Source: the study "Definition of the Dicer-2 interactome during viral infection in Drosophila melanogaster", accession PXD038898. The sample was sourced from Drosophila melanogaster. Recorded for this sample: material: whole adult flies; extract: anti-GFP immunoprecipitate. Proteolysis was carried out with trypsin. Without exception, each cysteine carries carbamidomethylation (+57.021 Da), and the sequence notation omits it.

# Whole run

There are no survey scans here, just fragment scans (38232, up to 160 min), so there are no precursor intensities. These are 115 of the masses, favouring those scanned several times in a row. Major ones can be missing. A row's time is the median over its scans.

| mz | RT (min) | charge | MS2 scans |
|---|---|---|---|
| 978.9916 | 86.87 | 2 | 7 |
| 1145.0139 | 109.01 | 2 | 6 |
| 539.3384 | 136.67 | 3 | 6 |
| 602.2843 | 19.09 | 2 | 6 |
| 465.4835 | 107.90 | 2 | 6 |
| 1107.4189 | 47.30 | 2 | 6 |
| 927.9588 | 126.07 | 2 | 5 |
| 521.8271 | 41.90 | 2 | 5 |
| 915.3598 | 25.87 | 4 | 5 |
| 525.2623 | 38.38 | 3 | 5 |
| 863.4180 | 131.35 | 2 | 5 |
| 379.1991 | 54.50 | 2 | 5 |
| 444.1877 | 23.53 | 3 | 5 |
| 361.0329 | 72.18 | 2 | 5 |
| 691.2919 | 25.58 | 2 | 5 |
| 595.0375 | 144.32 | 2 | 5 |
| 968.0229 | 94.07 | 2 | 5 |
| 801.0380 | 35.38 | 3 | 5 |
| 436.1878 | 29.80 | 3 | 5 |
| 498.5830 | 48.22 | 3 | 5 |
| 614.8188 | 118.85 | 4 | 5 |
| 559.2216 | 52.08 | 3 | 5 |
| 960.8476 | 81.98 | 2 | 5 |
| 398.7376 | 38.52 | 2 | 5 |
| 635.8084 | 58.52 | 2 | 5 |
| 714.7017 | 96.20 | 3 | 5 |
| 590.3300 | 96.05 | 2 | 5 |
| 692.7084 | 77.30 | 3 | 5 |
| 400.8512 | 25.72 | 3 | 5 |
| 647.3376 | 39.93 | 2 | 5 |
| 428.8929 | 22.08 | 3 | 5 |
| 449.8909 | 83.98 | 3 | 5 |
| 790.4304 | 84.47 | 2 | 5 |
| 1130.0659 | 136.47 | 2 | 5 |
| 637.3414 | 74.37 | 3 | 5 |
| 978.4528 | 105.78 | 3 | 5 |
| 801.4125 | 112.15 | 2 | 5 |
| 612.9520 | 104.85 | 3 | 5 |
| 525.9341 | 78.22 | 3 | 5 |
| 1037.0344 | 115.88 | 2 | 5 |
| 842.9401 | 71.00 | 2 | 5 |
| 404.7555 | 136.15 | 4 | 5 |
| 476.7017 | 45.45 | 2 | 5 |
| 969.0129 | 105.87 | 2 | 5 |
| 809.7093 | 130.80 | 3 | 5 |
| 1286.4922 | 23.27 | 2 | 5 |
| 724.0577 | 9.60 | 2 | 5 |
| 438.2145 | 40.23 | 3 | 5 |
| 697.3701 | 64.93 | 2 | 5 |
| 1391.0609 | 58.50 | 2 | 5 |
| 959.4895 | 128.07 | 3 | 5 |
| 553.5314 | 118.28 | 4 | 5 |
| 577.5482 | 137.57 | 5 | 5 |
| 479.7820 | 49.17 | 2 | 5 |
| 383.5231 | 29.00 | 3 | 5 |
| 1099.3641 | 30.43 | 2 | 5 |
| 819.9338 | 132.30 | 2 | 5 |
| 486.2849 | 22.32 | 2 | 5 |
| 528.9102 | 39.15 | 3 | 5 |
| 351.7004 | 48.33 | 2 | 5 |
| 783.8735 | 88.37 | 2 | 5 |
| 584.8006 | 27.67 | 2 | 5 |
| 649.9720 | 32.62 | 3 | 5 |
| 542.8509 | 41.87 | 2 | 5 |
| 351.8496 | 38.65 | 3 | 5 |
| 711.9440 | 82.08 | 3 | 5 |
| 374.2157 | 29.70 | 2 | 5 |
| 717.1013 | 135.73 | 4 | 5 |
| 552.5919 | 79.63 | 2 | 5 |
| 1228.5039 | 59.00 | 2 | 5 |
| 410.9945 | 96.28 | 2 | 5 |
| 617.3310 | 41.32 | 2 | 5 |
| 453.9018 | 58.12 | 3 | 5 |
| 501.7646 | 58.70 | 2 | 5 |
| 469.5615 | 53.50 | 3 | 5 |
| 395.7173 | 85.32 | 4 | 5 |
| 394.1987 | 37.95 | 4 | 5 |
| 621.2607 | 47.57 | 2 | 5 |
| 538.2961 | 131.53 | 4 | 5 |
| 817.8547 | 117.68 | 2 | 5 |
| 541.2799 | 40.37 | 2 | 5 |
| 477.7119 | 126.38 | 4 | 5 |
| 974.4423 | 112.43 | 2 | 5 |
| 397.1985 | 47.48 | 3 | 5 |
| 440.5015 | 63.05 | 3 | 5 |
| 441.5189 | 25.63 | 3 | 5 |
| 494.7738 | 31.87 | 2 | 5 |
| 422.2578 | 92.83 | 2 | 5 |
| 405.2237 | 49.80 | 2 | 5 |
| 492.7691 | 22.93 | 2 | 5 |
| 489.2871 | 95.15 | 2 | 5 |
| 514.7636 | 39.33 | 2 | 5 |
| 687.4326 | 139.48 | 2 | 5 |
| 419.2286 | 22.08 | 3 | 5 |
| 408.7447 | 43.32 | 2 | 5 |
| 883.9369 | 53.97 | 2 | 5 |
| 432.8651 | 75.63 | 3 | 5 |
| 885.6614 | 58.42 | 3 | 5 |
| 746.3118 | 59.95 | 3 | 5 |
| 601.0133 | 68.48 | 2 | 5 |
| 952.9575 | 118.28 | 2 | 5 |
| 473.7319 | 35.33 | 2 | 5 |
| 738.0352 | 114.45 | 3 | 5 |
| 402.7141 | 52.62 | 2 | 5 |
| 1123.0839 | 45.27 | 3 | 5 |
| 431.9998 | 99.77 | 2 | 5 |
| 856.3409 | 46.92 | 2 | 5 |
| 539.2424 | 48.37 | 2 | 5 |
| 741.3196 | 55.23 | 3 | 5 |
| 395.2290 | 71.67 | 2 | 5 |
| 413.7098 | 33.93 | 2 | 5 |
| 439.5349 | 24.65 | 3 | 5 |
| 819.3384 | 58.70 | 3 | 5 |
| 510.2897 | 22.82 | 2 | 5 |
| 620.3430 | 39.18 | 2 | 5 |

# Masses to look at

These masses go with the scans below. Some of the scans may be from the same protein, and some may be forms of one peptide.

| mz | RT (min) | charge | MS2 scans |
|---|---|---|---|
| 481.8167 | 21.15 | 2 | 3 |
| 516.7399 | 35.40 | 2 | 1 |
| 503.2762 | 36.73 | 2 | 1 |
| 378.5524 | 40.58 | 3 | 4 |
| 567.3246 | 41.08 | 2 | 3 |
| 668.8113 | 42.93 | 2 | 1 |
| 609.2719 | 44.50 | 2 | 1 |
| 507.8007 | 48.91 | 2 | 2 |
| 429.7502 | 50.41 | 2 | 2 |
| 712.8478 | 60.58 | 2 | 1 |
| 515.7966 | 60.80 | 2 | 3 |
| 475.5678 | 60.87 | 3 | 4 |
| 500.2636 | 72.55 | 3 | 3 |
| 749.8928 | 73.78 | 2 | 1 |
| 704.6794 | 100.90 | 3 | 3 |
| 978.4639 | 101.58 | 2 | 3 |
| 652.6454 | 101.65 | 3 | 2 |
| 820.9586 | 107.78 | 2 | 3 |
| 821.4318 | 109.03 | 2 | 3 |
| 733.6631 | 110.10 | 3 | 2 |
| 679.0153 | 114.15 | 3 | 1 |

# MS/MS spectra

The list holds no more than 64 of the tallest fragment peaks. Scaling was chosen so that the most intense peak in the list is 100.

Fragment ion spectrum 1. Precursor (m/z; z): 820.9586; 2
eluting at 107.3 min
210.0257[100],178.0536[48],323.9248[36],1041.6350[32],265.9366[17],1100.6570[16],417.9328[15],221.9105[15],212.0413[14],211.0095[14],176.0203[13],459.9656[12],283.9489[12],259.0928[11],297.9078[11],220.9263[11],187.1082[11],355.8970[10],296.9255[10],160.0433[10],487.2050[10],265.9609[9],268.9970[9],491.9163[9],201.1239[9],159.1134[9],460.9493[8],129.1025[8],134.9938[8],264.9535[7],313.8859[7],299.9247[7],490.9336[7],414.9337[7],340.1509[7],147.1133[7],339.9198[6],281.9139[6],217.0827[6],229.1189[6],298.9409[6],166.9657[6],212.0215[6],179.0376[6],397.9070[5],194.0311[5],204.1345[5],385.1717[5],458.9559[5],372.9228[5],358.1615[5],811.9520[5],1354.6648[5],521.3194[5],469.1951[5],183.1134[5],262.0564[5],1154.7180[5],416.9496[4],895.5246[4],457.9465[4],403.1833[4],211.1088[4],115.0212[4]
Fragment matches: y1 (147.1133), y9 (1041.6350), y9²⁺ (521.3194), y10 (1154.7180), b2 (229.1189), b3 (358.1615), b4 (487.2050), y1-H2O (129.1025), b2-H2O (211.1088), b3-H2O (340.1509), b4-H2O (469.1951), a2 (201.1239), parent-H2O²⁺ (811.9520)
Likeliest peptide: EVEELPNLKEVTLK (0.90)
Protein: Vitellogenin-2 (Yp2, P02844)

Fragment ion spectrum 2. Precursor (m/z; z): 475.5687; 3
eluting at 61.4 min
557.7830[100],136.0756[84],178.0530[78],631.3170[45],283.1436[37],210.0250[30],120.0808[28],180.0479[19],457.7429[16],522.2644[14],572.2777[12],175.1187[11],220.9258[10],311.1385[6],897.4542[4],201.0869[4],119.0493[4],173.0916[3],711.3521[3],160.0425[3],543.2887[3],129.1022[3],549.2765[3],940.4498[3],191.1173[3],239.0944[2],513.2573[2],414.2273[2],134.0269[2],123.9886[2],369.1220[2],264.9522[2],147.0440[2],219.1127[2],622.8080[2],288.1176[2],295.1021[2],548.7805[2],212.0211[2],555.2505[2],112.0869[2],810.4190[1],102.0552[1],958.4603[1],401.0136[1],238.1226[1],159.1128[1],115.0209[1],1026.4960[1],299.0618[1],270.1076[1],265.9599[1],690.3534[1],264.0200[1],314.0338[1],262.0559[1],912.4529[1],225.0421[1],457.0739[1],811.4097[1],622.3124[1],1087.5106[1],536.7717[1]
Fragment matches: y1 (175.1187), y5 (572.2777), y7²⁺ (414.2273), y8²⁺ (457.7429), y9²⁺ (522.2644), y10²⁺ (557.7830), y11²⁺ (631.3170), b2 (311.1385), y5-NH3 (555.2505), y6-NH3 (711.3521), y7-NH3 (810.4190), y8-NH3 (897.4542), y9-NH3 (1026.4960), y9-H2O²⁺ (513.2573), y10-H2O²⁺ (548.7805), y11-H2O²⁺ (622.3124), y11-NH3²⁺ (622.8080), a2 (283.1436), int. AE-CO (173.0916), int. FA-CO (191.1173), int. AE (201.0869), int. FA (219.1127), int. AES-H2O (270.1076), int. AES (288.1176), imm. E (102.0552), imm. R-NH3 (112.0869), imm. F (120.0808), imm. Y (136.0756)
Likeliest peptide: YFAESVRPGNER (0.99)
Protein: Vitellogenin-2 (Yp2, P02844) (or a close relative)

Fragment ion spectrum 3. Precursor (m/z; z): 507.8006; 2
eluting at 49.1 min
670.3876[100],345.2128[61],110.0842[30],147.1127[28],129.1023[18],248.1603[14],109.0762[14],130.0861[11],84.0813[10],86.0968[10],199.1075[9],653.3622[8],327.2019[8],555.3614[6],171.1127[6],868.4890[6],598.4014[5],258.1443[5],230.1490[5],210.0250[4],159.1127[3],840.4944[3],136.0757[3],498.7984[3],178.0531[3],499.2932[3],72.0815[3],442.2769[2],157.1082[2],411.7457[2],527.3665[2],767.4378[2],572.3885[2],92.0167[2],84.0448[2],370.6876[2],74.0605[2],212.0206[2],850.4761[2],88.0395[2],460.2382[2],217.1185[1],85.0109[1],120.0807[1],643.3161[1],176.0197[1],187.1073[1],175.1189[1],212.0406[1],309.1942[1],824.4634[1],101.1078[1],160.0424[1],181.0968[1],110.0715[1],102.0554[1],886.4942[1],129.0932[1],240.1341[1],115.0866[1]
Fragment matches: y1 (147.1127), y2 (248.1603), y3 (345.2128), y4 (460.2382), b4 (442.2769), b5 (555.3614), b6 (670.3876), b7 (767.4378), b8 (868.4890), y1-H2O (129.1023), y1-NH3 (130.0861), y2-H2O (230.1490), y3-H2O (327.2019), b6-NH3 (653.3622), b8-H2O (850.4761), a5 (527.3665), a8 (840.4944), parent-H2O²⁺ (498.7984), int. PT-CO (171.1127), int. PT-H2O (181.0968), int. PT (199.1075), imm. T (74.0605), imm. K-NH3 (84.0813), imm. L/I (86.0968), imm. D (88.0395), imm. K (101.1078)
Likeliest peptide: RITALDPTK (0.99)
Protein: Vitellogenin-2 (Yp2, P02844)

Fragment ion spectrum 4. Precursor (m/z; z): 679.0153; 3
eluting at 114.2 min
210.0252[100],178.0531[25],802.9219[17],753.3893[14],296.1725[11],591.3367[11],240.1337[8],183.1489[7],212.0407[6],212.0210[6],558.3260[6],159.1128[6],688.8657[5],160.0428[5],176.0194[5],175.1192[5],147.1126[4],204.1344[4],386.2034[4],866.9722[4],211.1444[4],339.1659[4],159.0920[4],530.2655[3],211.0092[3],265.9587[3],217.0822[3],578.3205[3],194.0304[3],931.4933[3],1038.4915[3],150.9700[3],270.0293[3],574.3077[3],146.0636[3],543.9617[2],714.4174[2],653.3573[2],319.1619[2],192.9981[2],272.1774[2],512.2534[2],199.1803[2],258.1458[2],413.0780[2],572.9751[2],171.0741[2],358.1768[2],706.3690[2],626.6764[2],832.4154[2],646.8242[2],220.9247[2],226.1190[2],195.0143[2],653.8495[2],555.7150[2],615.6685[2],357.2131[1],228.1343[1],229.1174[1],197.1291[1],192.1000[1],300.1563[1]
Fragment matches: y1 (175.1192), y4 (591.3367), y4²⁺ (296.1725), y5 (706.3690), y12²⁺ (688.8657), y13²⁺ (753.3893), y14²⁺ (802.9219), y15²⁺ (866.9722), y15³⁺ (578.3205), y16²⁺ (931.4933), b4 (530.2655), y4-NH3 (574.3077), b4-H2O (512.2534), a1 (146.0636), int. VEA (300.1563), int. EKV (357.2131)
Likeliest peptide: [+42.0106]-MEKVEAVTVSNVDPYRR (0.99)
Protein: Transcription initiation factor TFIID subunit 8 (Taf8, Q9VWY6)

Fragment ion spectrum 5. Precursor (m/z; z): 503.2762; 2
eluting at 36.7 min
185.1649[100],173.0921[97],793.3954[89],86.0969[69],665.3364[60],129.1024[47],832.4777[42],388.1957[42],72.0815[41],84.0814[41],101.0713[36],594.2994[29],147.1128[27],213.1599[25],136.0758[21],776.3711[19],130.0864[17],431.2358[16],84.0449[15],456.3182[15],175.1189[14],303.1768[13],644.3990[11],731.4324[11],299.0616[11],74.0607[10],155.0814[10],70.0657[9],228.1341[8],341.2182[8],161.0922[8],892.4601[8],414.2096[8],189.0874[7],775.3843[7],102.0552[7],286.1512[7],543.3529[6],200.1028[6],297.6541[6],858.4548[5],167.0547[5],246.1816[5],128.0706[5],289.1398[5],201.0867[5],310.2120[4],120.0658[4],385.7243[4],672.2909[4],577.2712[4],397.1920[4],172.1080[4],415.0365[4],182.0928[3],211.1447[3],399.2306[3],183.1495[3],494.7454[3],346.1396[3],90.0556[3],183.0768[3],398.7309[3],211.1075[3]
Fragment matches: y1 (175.1189), y2 (303.1768), y3 (431.2358), y4 (594.2994), y4²⁺ (297.6541), y5 (665.3364), y6 (793.3954), y7 (892.4601), b2 (213.1599), b3 (341.2182), y2-NH3 (286.1512), y3-NH3 (414.2096), y4-NH3 (577.2712), y4-NH3²⁺ (289.1398), y6-NH3 (776.3711), a2 (185.1649), int. QA-CO (172.1080), int. QA (200.1028), int. VQ (228.1341), imm. V (72.0815), imm. Q-NH3 (84.0449), imm. L/I (86.0969), imm. Q (101.0713), imm. Y (136.0758)
Likeliest peptide: LVQAYQQR (0.99)
Protein: Vitellogenin-2 (Yp2, P02844)

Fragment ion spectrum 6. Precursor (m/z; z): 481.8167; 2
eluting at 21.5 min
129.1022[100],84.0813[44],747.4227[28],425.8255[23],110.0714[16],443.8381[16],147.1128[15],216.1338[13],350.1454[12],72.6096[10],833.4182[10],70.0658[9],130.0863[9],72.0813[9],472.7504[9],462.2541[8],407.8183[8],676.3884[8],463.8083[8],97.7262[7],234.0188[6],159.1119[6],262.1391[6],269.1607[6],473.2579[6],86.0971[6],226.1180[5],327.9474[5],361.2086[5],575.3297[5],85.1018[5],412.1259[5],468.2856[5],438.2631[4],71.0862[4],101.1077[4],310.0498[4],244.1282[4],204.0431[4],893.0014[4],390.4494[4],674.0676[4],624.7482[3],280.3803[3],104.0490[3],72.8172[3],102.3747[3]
Fragment matches: none
Likeliest peptide: unidentified

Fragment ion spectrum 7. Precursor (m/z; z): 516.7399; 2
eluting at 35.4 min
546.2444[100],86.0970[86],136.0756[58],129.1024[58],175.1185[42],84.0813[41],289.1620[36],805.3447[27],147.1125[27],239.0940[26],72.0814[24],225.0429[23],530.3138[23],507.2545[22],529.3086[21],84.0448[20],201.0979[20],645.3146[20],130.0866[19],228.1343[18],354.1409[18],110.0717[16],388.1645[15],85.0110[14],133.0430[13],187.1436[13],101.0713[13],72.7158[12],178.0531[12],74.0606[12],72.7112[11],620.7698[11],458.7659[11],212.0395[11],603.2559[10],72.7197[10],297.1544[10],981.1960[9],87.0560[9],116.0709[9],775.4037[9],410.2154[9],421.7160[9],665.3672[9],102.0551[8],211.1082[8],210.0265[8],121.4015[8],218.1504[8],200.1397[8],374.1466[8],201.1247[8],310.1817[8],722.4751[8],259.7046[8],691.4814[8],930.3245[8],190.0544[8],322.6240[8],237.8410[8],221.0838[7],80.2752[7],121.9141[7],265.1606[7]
Fragment matches: y1 (175.1185), y2 (289.1620), y4 (546.2444), y5 (645.3146), y6 (805.3447), b2 (228.1343), b3 (388.1645), b2-NH3 (211.1082), a2 (200.1397), int. NCV (374.1466), imm. V (72.0814), imm. L/I (86.0970), imm. N (87.0560), imm. C(cam) (133.0430)
Likeliest peptide: LNCVPCNR (0.98)
Protein: Uncharacterized protein, isoform A (Dmel\CG46298, A0A384TPA0)

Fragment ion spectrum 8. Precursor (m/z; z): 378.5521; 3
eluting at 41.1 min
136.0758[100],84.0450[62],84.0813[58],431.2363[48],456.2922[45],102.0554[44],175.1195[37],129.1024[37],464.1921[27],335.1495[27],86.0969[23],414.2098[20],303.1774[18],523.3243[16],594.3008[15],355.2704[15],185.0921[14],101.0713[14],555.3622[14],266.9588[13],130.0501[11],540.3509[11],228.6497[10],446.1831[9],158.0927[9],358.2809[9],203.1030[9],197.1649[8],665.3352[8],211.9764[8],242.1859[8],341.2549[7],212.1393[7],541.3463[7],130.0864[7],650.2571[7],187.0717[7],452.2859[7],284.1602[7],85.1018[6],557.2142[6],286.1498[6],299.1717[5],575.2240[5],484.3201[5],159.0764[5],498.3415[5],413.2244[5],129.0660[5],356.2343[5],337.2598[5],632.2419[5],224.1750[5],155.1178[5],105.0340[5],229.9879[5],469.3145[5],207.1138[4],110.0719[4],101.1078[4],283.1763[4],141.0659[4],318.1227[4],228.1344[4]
Against scan 5, the neutral mass is about 128.10 Da heavier. Shared peaks include scan 5's y1, y2, y3, y4 and y5. Moved by the same mass: that scan's b2 to 341.2549 (b3 here), b3 to 469.3145 (b4 here).
Fragment matches: y1 (175.1195), y2 (303.1774), y3 (431.2363), y4 (594.3008), y5 (665.3352), b2 (242.1859), b3 (341.2549), b4 (469.3145), b5 (540.3509), y1-NH3 (158.0927), y2-NH3 (286.1498), y3-H2O (413.2244), y3-NH3 (414.2098), b2-H2O (224.1750), b4-NH3 (452.2859), b5-NH3 (523.3243), a1 (101.1078), int. VQA (299.1717), imm. Q-NH3 (84.0450), imm. K-NH3 (84.0813), imm. L/I (86.0969), imm. Q (101.0713), imm. Y (136.0758)
Likeliest peptide: KLVQAYQQR (0.99)
Protein: Vitellogenin-2 (Yp2, P02844)

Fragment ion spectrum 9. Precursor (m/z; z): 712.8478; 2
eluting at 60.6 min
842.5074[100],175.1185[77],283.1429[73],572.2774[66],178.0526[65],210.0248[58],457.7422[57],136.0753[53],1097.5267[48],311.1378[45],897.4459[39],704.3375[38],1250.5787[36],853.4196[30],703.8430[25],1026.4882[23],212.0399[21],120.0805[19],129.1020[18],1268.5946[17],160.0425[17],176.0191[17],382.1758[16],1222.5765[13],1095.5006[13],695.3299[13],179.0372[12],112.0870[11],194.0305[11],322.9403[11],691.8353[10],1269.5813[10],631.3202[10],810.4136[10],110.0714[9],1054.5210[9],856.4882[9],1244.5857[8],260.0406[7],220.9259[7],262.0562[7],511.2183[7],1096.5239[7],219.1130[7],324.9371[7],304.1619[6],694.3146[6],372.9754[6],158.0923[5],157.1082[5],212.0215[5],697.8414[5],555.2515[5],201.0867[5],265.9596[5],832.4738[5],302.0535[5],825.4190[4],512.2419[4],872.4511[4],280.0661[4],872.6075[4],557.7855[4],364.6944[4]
Same neutral mass as scan 2, at another charge. Recurring here: that scan's b2, y1, y5, y8²⁺, y10²⁺ and y11²⁺.
Fragment matches: y1 (175.1185), y2 (304.1619), y5 (572.2774), y6²⁺ (364.6944), y8²⁺ (457.7422), y10²⁺ (557.7855), y11²⁺ (631.3202), b2 (311.1378), b3 (382.1758), b4 (511.2183), b7 (853.4196), b11 (1250.5787), y1-H2O (157.1082), y1-NH3 (158.0923), y5-NH3 (555.2515), y7-NH3 (810.4136), y8-NH3 (897.4459), y9-NH3 (1026.4882), y10-NH3 (1097.5267), a2 (283.1429), a7 (825.4190), a11 (1222.5765), parent-H2O²⁺ (703.8430), parent-NH3²⁺ (704.3375), int. AE (201.0867), int. FA (219.1130), imm. R-NH3 (112.0870), imm. F (120.0805), imm. Y (136.0753)
Likeliest peptide: YFAESVRPGNER (0.99)
Protein: Vitellogenin-2 (Yp2, P02844) (or a close relative)

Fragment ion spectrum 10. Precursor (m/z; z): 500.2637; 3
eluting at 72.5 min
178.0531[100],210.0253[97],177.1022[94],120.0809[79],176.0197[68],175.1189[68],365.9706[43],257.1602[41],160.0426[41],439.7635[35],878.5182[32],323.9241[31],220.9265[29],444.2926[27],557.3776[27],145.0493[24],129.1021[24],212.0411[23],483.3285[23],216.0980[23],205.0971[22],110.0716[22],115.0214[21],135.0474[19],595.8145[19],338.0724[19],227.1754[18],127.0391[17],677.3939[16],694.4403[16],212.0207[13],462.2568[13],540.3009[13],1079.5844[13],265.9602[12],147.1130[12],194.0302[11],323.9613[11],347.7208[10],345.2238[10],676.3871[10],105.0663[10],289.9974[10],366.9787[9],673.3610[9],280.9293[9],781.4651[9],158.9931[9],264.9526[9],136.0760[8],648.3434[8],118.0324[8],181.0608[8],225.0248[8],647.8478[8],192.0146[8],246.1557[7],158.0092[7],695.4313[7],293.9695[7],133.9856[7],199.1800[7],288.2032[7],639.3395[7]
Fragment matches: y1 (175.1189), y2 (246.1557), y3 (345.2238), y4 (444.2926), y5 (557.3776), y6 (694.4403), y6²⁺ (347.7208), y7 (781.4651), y8 (878.5182), y8²⁺ (439.7635), y10²⁺ (540.3009), y12²⁺ (647.8478), b2 (205.0971), y11-NH3²⁺ (595.8145), a2 (177.1022), imm. H (110.0716), imm. F (120.0809), y12²⁺ M+1 (648.3434)
Likeliest peptide: GFSQSNPSHLVVAR (0.99)
Protein: MIP05919p (Dmel\CG4884, Q9VAX9)

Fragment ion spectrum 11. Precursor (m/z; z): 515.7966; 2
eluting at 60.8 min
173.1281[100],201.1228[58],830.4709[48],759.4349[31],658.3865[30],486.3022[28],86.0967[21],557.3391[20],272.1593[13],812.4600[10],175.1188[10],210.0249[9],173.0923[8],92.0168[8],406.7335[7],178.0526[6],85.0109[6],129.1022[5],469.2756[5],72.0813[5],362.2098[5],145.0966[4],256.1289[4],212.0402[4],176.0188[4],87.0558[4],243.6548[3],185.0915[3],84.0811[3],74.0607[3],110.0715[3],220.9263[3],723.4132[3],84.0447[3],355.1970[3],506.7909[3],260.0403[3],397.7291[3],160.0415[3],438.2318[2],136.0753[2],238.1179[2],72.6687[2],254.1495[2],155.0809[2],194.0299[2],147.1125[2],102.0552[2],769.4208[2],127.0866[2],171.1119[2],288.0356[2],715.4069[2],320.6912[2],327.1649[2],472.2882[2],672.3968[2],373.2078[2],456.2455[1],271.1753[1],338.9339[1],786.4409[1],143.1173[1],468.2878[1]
Fragment matches: y1 (175.1188), y4 (486.3022), y5 (557.3391), y6 (658.3865), y7 (759.4349), y8 (830.4709), b2 (201.1228), b3 (272.1593), b4 (373.2078), y2-NH3 (271.1753), y4-H2O (468.2878), y4-NH3 (469.2756), y6-H2O²⁺ (320.6912), y8-H2O (812.4600), y8-H2O²⁺ (406.7335), b3-H2O (254.1495), b4-H2O (355.1970), b5-H2O (456.2455), a2 (173.1281), parent-H2O²⁺ (506.7909), int. AT-CO (145.0966), int. AT-H2O (155.0809), int. AT (173.0923), imm. T (74.0607), imm. L/I (86.0967)
Likeliest peptide: SLATTAPTIR (0.99)
Protein: Transcription initiation factor TFIID subunit 8 (Taf8, Q9VWY6)

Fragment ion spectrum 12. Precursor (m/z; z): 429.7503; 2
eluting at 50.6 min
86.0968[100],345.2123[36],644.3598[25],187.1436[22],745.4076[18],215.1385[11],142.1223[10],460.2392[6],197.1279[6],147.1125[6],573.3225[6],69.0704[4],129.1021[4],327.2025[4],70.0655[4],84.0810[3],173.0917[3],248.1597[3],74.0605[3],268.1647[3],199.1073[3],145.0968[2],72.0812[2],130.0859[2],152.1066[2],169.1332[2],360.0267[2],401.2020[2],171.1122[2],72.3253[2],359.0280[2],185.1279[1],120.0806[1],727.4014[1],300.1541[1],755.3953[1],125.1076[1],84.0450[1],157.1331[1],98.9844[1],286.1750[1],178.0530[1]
Against scan 3, the neutral mass is about 156.10 Da lighter. Shared peaks include scan 3's y1, y2, y3 and y4. Shifted by that mass: that scan's b4 to 286.1750 (b3 here).
Fragment matches: y1 (147.1125), y2 (248.1597), y3 (345.2123), y4 (460.2392), y5 (573.3225), y6 (644.3598), y7 (745.4076), b2 (215.1385), b3 (286.1750), y1-H2O (129.1021), y1-NH3 (130.0859), y3-H2O (327.2025), y7-H2O (727.4014), b2-H2O (197.1279), b3-H2O (268.1647), a2 (187.1436), int. TA-CO (145.0968), int. AL-CO (157.1331), int. PT-CO (171.1122), int. TA (173.0917), int. AL (185.1279), int. PT (199.1073), int. ALD (300.1541), int. TALD (401.2020), imm. P (70.0655), imm. T (74.0605), imm. K-NH3 (84.0810), imm. L/I (86.0968)
Likeliest peptide: ITALDPTK (0.99)
Protein: Vitellogenin-2 (Yp2, P02844)

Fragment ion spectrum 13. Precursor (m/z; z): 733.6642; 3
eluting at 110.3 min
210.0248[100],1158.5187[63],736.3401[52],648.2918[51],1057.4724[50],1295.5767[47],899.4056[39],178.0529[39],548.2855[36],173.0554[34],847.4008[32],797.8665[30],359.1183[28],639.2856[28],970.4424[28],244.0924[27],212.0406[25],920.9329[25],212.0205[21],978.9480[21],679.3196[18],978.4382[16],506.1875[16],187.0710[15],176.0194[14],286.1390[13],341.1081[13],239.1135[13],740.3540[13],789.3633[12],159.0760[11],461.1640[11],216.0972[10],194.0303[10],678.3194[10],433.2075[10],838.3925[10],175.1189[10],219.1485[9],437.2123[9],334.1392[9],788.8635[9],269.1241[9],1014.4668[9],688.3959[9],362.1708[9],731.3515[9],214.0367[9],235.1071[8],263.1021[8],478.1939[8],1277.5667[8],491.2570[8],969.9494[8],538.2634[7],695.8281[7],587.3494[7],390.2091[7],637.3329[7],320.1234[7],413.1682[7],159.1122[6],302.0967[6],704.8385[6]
Fragment matches: y1 (175.1189), y3 (390.2091), y4 (491.2570), y6 (679.3196), y7 (736.3401), y8 (899.4056), y9 (970.4424), y10 (1057.4724), y11 (1158.5187), y12 (1295.5767), y12²⁺ (648.2918), y13²⁺ (704.8385), y14²⁺ (740.3540), y15²⁺ (797.8665), y16²⁺ (847.4008), y17²⁺ (920.9329), b2 (173.0554), b3 (244.0924), b4 (359.1183), b5 (506.1875), y12-H2O (1277.5667), y12-H2O²⁺ (639.2856), y13-H2O²⁺ (695.8281), y14-H2O²⁺ (731.3515), y15-H2O²⁺ (788.8635), y16-H2O²⁺ (838.3925), b4-H2O (341.1081), a3 (216.0972), a5 (478.1939), int. SA (159.0760), int. DA (187.0710), int. AY (235.1071), int. HT (239.1135), int. DF (263.1021), int. VDA (286.1390), int. DAD (302.0967), int. ADF (334.1392), int. DFV (362.1708), int. ADFV (433.2075), int. DAIH (437.2123), y15-H2O²⁺ M+1 (789.3633)
Likeliest peptide: GDADFVDAIHTSAYGMGTSQR (0.99)
Protein: Vitellogenin-2 (Yp2, P02844)

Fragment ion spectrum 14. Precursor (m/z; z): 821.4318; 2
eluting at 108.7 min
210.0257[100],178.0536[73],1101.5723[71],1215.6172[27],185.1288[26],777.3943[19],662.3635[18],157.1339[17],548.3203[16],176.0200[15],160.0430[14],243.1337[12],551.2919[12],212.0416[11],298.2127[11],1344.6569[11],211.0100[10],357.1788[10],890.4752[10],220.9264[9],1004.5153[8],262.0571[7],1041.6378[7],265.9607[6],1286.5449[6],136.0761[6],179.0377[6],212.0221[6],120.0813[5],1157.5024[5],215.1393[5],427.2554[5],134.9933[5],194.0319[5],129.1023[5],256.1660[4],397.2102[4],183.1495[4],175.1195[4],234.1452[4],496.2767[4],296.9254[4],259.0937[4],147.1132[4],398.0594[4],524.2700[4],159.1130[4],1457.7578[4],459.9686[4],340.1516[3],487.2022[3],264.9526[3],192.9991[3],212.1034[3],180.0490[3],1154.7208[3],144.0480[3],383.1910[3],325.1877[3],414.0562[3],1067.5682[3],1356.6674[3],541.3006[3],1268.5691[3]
Fragment matches: y1 (175.1195), y4 (548.3203), y5 (662.3635), y6 (777.3943), y7 (890.4752), y8 (1004.5153), y9 (1101.5723), y9²⁺ (551.2919), y10 (1215.6172), y11 (1344.6569), b2 (185.1288), b3 (298.2127), b4 (427.2554), b5 (541.3006), b5-NH3 (524.2700), a2 (157.1339), int. PNI (325.1877), int. LEN (357.1788), imm. Y (136.0761)
Likeliest peptide: AILENPNIDNPYLR (0.99)
Protein: Transcription initiation factor TFIID subunit 8 (Taf8, Q9VWY6)

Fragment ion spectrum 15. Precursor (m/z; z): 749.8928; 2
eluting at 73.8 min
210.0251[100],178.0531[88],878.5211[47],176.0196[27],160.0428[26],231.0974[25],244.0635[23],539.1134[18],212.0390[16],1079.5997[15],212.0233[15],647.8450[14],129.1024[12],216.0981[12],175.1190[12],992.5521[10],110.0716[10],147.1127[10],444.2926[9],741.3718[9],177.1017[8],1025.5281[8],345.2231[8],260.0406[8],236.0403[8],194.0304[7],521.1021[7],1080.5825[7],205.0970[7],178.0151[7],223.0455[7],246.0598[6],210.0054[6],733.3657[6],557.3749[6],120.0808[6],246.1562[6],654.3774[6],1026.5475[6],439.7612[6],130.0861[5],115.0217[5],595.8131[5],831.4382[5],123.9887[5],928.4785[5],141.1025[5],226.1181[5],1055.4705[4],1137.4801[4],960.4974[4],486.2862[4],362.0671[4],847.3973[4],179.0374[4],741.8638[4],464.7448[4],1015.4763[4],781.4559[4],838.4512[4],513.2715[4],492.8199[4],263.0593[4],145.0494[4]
The same neutral mass as scan 10, at another charge. Recurring here: scan 10's y2, y3, y4, y5, y7, y8, y8²⁺ and y12²⁺.
Fragment matches: y1 (175.1190), y2 (246.1562), y3 (345.2231), y4 (444.2926), y5 (557.3749), y7 (781.4559), y8 (878.5211), y8²⁺ (439.7612), y9 (992.5521), y10 (1079.5997), y12²⁺ (647.8450), b2 (205.0970), b10 (1055.4705), y11-NH3²⁺ (595.8131), a2 (177.1017), parent-NH3²⁺ (741.3718), imm. H (110.0716), imm. F (120.0808)
Likeliest peptide: GFSQSNPSHLVVAR (0.99)
Protein: MIP05919p (Dmel\CG4884, Q9VAX9)

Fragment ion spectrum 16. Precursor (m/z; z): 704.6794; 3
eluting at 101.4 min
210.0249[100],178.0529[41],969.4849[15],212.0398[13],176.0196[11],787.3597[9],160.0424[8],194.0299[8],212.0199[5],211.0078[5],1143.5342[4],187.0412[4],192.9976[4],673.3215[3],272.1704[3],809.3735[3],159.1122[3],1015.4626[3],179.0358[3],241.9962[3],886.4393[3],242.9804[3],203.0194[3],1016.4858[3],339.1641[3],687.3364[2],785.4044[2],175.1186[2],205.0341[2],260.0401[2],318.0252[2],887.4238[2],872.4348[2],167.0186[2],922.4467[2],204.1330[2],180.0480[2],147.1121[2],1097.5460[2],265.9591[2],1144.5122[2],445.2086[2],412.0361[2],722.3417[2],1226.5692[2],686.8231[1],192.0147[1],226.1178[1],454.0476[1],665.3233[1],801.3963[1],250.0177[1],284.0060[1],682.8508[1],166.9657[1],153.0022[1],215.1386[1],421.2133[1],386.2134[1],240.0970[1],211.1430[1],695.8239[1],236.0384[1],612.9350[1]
Fragment matches: y1 (175.1186), y2 (272.1704), y3 (386.2134), y6 (785.4044), y7 (872.4348), y8 (969.4849), y9 (1097.5460), y10 (1226.5692), b4 (445.2086), b6 (673.3215), b7 (787.3597), b8 (886.4393), b9 (1015.4626), b10 (1143.5342)
Likeliest peptide: RSNSLDNVEQPSNWVNPR (0.99)
Protein: Vitellogenin-2 (Yp2, P02844)

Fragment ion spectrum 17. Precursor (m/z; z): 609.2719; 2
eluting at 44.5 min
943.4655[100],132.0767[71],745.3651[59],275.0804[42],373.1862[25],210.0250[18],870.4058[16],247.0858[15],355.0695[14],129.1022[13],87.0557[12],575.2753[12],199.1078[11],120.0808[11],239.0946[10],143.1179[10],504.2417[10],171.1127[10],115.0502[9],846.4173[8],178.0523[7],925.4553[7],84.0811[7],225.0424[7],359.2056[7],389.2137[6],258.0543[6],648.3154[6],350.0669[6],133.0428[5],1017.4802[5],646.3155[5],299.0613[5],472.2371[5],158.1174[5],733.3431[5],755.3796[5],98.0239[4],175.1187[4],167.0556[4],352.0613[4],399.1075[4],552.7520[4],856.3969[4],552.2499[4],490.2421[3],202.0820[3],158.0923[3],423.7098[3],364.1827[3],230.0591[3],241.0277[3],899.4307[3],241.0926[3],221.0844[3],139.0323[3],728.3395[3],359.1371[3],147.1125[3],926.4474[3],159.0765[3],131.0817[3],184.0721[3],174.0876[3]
Fragment matches: y1 (175.1187), y3 (359.2056), y4 (490.2421), y6 (648.3154), y7 (745.3651), y7²⁺ (373.1862), y8 (846.4173), y8²⁺ (423.7098), y9 (943.4655), y9²⁺ (472.2371), y10²⁺ (552.2499), b2 (275.0804), y1-NH3 (158.0923), y7-NH3 (728.3395), y7-H2O²⁺ (364.1827), y9-H2O (925.4553), y9-NH3 (926.4474), b2-NH3 (258.0543), a1 (87.0557), a2 (247.0858), int. GT-CO (131.0817), int. GT (159.0765), int. PT-CO (171.1127), int. PT (199.1078), int. CPT (359.1371), imm. C(cam) (133.0428), y10²⁺ M+1 (552.7520)
Likeliest peptide: NCPTPGTMPSR (0.99)
Protein: Transcription initiation factor TFIID subunit 8 (Taf8, Q9VWY6)

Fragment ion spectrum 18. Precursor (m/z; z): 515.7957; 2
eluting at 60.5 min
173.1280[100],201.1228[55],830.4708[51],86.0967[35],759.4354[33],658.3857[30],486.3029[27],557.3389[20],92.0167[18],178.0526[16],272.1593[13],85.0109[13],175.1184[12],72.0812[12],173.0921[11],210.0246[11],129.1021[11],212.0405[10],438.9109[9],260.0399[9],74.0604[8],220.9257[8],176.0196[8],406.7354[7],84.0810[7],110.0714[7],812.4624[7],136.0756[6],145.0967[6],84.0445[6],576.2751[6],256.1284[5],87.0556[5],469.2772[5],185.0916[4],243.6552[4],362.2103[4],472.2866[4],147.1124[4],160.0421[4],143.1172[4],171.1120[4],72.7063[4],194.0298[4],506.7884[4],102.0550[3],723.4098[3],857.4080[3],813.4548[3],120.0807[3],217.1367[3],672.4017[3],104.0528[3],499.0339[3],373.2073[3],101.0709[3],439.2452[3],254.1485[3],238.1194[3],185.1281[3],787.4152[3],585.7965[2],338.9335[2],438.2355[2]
Same precursor as scan 11 and at about the same time. Shared peaks include that scan's b3, b4, y1, y4, y5, y6, y7 and y8.
Fragment matches: y1 (175.1184), y4 (486.3029), y5 (557.3389), y6 (658.3857), y7 (759.4354), y8 (830.4708), b2 (201.1228), b3 (272.1593), b4 (373.2073), y4-NH3 (469.2772), y8-H2O (812.4624), y8-H2O²⁺ (406.7354), b3-H2O (254.1485), a2 (173.1280), parent-H2O²⁺ (506.7884), int. AT-CO (145.0967), int. AT (173.0921), int. LA (185.1281), imm. T (74.0604), imm. L/I (86.0967)
Likeliest peptide: SLATTAPTIR (0.99)
Protein: Transcription initiation factor TFIID subunit 8 (Taf8, Q9VWY6)

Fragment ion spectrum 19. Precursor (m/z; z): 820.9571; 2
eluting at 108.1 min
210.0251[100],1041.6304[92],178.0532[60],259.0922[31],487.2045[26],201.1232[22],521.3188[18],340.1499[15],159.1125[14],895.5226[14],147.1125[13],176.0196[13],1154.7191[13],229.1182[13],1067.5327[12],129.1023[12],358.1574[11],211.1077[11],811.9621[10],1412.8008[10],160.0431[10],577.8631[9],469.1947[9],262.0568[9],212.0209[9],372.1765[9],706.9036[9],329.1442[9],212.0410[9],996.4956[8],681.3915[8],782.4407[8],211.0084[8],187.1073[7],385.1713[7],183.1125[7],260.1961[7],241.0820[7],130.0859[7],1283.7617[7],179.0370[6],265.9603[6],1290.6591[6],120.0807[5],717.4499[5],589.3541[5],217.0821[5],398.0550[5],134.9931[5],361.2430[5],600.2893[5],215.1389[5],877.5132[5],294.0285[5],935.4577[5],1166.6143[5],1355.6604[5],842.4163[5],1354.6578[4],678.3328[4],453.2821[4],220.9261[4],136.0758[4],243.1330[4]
The same precursor as scan 1. Recurring here: that scan's b2, b3, b4, y1, y9, y9²⁺ and y10.
Fragment matches: y1 (147.1125), y2 (260.1961), y3 (361.2430), y5 (589.3541), y6 (717.4499), y9 (1041.6304), y9²⁺ (521.3188), y10 (1154.7191), y10²⁺ (577.8631), y11 (1283.7617), y12 (1412.8008), y12²⁺ (706.9036), b2 (229.1182), b3 (358.1574), b4 (487.2045), b5 (600.2893), y1-H2O (129.1023), y1-NH3 (130.0859), b2-H2O (211.1077), b3-H2O (340.1499), b4-H2O (469.1947), a2 (201.1232), parent-H2O²⁺ (811.9621), int. TL (215.1389), int. EE-H2O (241.0820), int. EL (243.1330), int. EE (259.0922), int. EEL (372.1765), int. PNLK (453.2821), int. PNLKEV (681.3915)
Likeliest peptide: EVEELPNLKEVTLK (0.99)
Protein: Vitellogenin-2 (Yp2, P02844)

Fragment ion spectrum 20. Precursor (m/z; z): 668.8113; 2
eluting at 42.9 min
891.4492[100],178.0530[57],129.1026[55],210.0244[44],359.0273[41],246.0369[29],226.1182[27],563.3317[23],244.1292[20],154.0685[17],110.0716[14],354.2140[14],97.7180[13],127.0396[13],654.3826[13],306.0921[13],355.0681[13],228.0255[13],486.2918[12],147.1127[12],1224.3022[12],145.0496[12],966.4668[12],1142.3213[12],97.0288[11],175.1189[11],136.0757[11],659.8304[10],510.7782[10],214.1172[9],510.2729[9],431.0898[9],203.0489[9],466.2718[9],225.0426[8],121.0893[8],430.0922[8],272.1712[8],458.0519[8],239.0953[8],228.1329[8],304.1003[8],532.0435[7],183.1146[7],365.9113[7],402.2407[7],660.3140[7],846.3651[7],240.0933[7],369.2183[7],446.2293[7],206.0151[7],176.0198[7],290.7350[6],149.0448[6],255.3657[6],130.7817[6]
Fragment matches: y1 (175.1189), y2 (272.1712), y3 (369.2183), y4 (466.2718), y5 (563.3317), y8 (891.4492), y8²⁺ (446.2293), y9²⁺ (510.2729), b1 (203.0489), y9²⁺ M+1 (510.7782)
Likeliest peptide: [+42.0106]-CDKPACPPPPR (0.99)
Protein: Uncharacterized protein, isoform A (Dmel\CG46298, A0A384TPA0)

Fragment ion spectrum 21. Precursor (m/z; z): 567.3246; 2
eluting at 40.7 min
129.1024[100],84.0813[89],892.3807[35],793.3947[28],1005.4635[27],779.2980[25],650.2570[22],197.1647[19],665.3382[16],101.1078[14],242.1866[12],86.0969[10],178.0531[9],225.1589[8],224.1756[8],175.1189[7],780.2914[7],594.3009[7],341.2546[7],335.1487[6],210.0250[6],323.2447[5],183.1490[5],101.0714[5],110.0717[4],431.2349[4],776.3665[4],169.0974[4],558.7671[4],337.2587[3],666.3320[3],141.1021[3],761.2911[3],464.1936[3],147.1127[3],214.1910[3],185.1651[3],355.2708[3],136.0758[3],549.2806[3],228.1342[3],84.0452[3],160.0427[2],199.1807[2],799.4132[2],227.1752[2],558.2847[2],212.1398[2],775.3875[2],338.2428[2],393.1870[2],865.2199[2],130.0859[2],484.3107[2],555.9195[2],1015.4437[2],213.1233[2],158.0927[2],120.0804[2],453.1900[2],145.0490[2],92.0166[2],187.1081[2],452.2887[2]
The same neutral mass as scan 8, in a different charge state and at about the same time. Shared peaks include that scan's b2, b3, y1, y3, y4 and y5.
Fragment matches: y1 (175.1189), y3 (431.2349), y4 (594.3009), y5 (665.3382), y6 (793.3947), b2 (242.1866), b3 (341.2546), y1-NH3 (158.0927), y6-NH3 (776.3665), b2-H2O (224.1756), b2-NH3 (225.1589), b3-H2O (323.2447), b4-NH3 (452.2887), a1 (101.1078), a2 (214.1910), imm. Q-NH3 (84.0452), imm. K-NH3 (84.0813), imm. L/I (86.0969), imm. Q (101.0714), imm. Y (136.0758)
Likeliest peptide: KLVQAYQQR (0.99)
Protein: Vitellogenin-2 (Yp2, P02844)
Probable second peptide in the scan: KLLEGEECR (2+), giving y2 (335.1487), b3 (355.2708), y3 (464.1936), b4 (484.3107), y5 (650.2570), y6 (779.2980), y7 (892.3807), y8 (1005.4635)

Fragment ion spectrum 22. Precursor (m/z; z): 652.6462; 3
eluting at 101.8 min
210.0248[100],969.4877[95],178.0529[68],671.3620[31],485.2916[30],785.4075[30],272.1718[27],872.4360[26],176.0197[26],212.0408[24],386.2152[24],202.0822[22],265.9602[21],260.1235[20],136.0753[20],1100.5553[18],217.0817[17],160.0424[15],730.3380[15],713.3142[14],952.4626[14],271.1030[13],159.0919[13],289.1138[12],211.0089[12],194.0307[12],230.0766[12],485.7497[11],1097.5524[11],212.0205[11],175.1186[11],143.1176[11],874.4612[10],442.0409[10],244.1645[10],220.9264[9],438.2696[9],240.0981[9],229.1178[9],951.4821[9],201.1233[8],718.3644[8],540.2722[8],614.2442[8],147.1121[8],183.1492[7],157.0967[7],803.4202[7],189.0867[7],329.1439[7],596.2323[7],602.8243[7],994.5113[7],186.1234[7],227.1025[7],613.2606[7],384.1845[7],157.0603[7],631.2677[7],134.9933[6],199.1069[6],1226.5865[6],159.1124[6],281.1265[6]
Relative to scan 16, this peptide measures about 156.10 Da lighter. The peaks in common include that scan's y1, y2, y3, y6, y7, y8, y9 and y10. Moved by the same mass: that scan's b4 to 289.1138 (b3 here), b7 to 631.2677 (b6 here), b8 to 730.3380 (b7 here).
Fragment matches: y1 (175.1186), y2 (272.1718), y3 (386.2152), y5 (671.3620), y6 (785.4075), y7 (872.4360), y8 (969.4877), y9 (1097.5524), y10 (1226.5865), b2 (202.0822), b3 (289.1138), b6 (631.2677), b7 (730.3380), y8-H2O (951.4821), y8-NH3 (952.4626), y9-H2O²⁺ (540.2722), b3-H2O (271.1030), b4-H2O (384.1845), b6-H2O (613.2606), b6-NH3 (614.2442), b7-NH3 (713.3142), int. SL (201.1233), int. LD (229.1178), int. DN (230.0766), int. DNV (329.1439), imm. W (159.0919)
Likeliest peptide: SNSLDNVEQPSNWVNPR (0.99)
Protein: Vitellogenin-2 (Yp2, P02844)

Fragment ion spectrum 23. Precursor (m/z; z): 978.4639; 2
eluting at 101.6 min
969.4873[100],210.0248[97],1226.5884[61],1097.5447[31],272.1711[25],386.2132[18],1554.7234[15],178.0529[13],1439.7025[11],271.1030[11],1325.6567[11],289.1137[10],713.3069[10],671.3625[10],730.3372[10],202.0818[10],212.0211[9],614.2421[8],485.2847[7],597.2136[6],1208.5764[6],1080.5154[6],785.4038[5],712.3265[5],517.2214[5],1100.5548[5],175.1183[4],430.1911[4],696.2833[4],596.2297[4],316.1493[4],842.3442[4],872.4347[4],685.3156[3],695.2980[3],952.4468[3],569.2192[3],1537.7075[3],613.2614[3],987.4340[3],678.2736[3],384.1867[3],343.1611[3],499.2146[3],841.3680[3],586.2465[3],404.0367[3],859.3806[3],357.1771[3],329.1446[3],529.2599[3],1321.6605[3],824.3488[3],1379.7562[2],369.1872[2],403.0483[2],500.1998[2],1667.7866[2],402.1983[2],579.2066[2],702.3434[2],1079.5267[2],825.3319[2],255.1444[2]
The same neutral mass as scan 22, at another charge and at about the same time. Shared peaks include scan 22's y2, y3, y5, y6, y7, y8, y9 and y10.
Fragment matches: y1 (175.1183), y2 (272.1711), y3 (386.2132), y4 (485.2847), y5 (671.3625), y6 (785.4038), y7 (872.4347), y8 (969.4873), y9 (1097.5447), y10 (1226.5884), y11 (1325.6567), y12 (1439.7025), y13 (1554.7234), b2 (202.0818), b3 (289.1137), b4 (402.1983), b5 (517.2214), b7 (730.3372), b8 (859.3806), b9 (987.4340), y2-NH3 (255.1444), y3-NH3 (369.1872), y9-H2O (1079.5267), y9-NH3 (1080.5154), y10-H2O (1208.5764), y13-NH3 (1537.7075), b3-H2O (271.1030), b4-H2O (384.1867), b5-H2O (499.2146), b5-NH3 (500.1998), b6-H2O (613.2614), b6-NH3 (614.2421), b7-H2O (712.3265), b7-NH3 (713.3069), b8-H2O (841.3680), b8-NH3 (842.3442), a7 (702.3434), int. SLD (316.1493), int. DNV (329.1446), int. LDN (343.1611), int. VEQ (357.1771), int. NSLD (430.1911)
Likeliest peptide: SNSLDNVEQPSNWVNPR (0.99)
Protein: Vitellogenin-2 (Yp2, P02844)

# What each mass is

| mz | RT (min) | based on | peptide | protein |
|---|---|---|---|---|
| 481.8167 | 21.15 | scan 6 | not assigned | - |
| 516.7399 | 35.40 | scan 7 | LNCVPCNR | Uncharacterized protein, isoform A (A0A384TPA0) |
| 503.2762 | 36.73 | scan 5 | LVQAYQQR | Yp2 |
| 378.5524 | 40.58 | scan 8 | KLVQAYQQR | Yp2 |
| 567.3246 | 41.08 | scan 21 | KLVQAYQQR | Yp2 |
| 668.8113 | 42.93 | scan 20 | [+42.0106]-CDKPACPPPPR | Uncharacterized protein, isoform A (A0A384TPA0) |
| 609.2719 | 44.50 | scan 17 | NCPTPGTMPSR | Taf8 |
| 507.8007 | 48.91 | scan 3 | RITALDPTK | Yp2 |
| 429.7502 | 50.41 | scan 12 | ITALDPTK | Yp2 |
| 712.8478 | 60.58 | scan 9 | YFAESVRPGNER | Yp2 (or a close relative) |
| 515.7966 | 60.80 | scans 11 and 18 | SLATTAPTIR | Taf8 |
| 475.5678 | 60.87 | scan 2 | YFAESVRPGNER | Yp2 (or a close relative) |
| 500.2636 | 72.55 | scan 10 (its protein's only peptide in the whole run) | GFSQSNPSHLVVAR | MIP05919p (Q9VAX9) (rests on one peptide) |
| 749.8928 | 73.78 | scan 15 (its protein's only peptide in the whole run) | GFSQSNPSHLVVAR | MIP05919p (Q9VAX9) (rests on one peptide) |
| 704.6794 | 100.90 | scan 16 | RSNSLDNVEQPSNWVNPR | Yp2 |
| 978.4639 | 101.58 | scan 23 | SNSLDNVEQPSNWVNPR | Yp2 |
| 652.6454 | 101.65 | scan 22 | SNSLDNVEQPSNWVNPR | Yp2 |
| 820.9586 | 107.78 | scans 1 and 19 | EVEELPNLKEVTLK | Yp2 |
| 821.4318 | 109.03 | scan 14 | AILENPNIDNPYLR | Taf8 |
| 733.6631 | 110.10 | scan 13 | GDADFVDAIHTSAYGMGTSQR | Yp2 |
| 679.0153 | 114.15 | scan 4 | [+42.0106]-MEKVEAVTVSNVDPYRR | Taf8 |

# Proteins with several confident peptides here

- Scans 1, 2, 3, 5, 8, 9, 12, 13, 16, 19, 21, 22 and 23: 9 peptides of Vitellogenin-2 (Yp2, P02844). These scans cover residues 30-61, 153-161, 279-287, 302-322 and 353-364 of its 442 residues. 1 of the peptides could also come from a close relative.
- Scans 4, 11, 14, 17 and 18: 4 peptides of Transcription initiation factor TFIID subunit 8 (Taf8, Q9VWY6). These scans cover residues 1-17, 273-286 and 296-316 of its 328 residues.
- Scans 7 and 20: 2 peptides of Uncharacterized protein, isoform A (Dmel\CG46298, A0A384TPA0). These scans cover residues 2-12 and 31-38 of its 129 residues.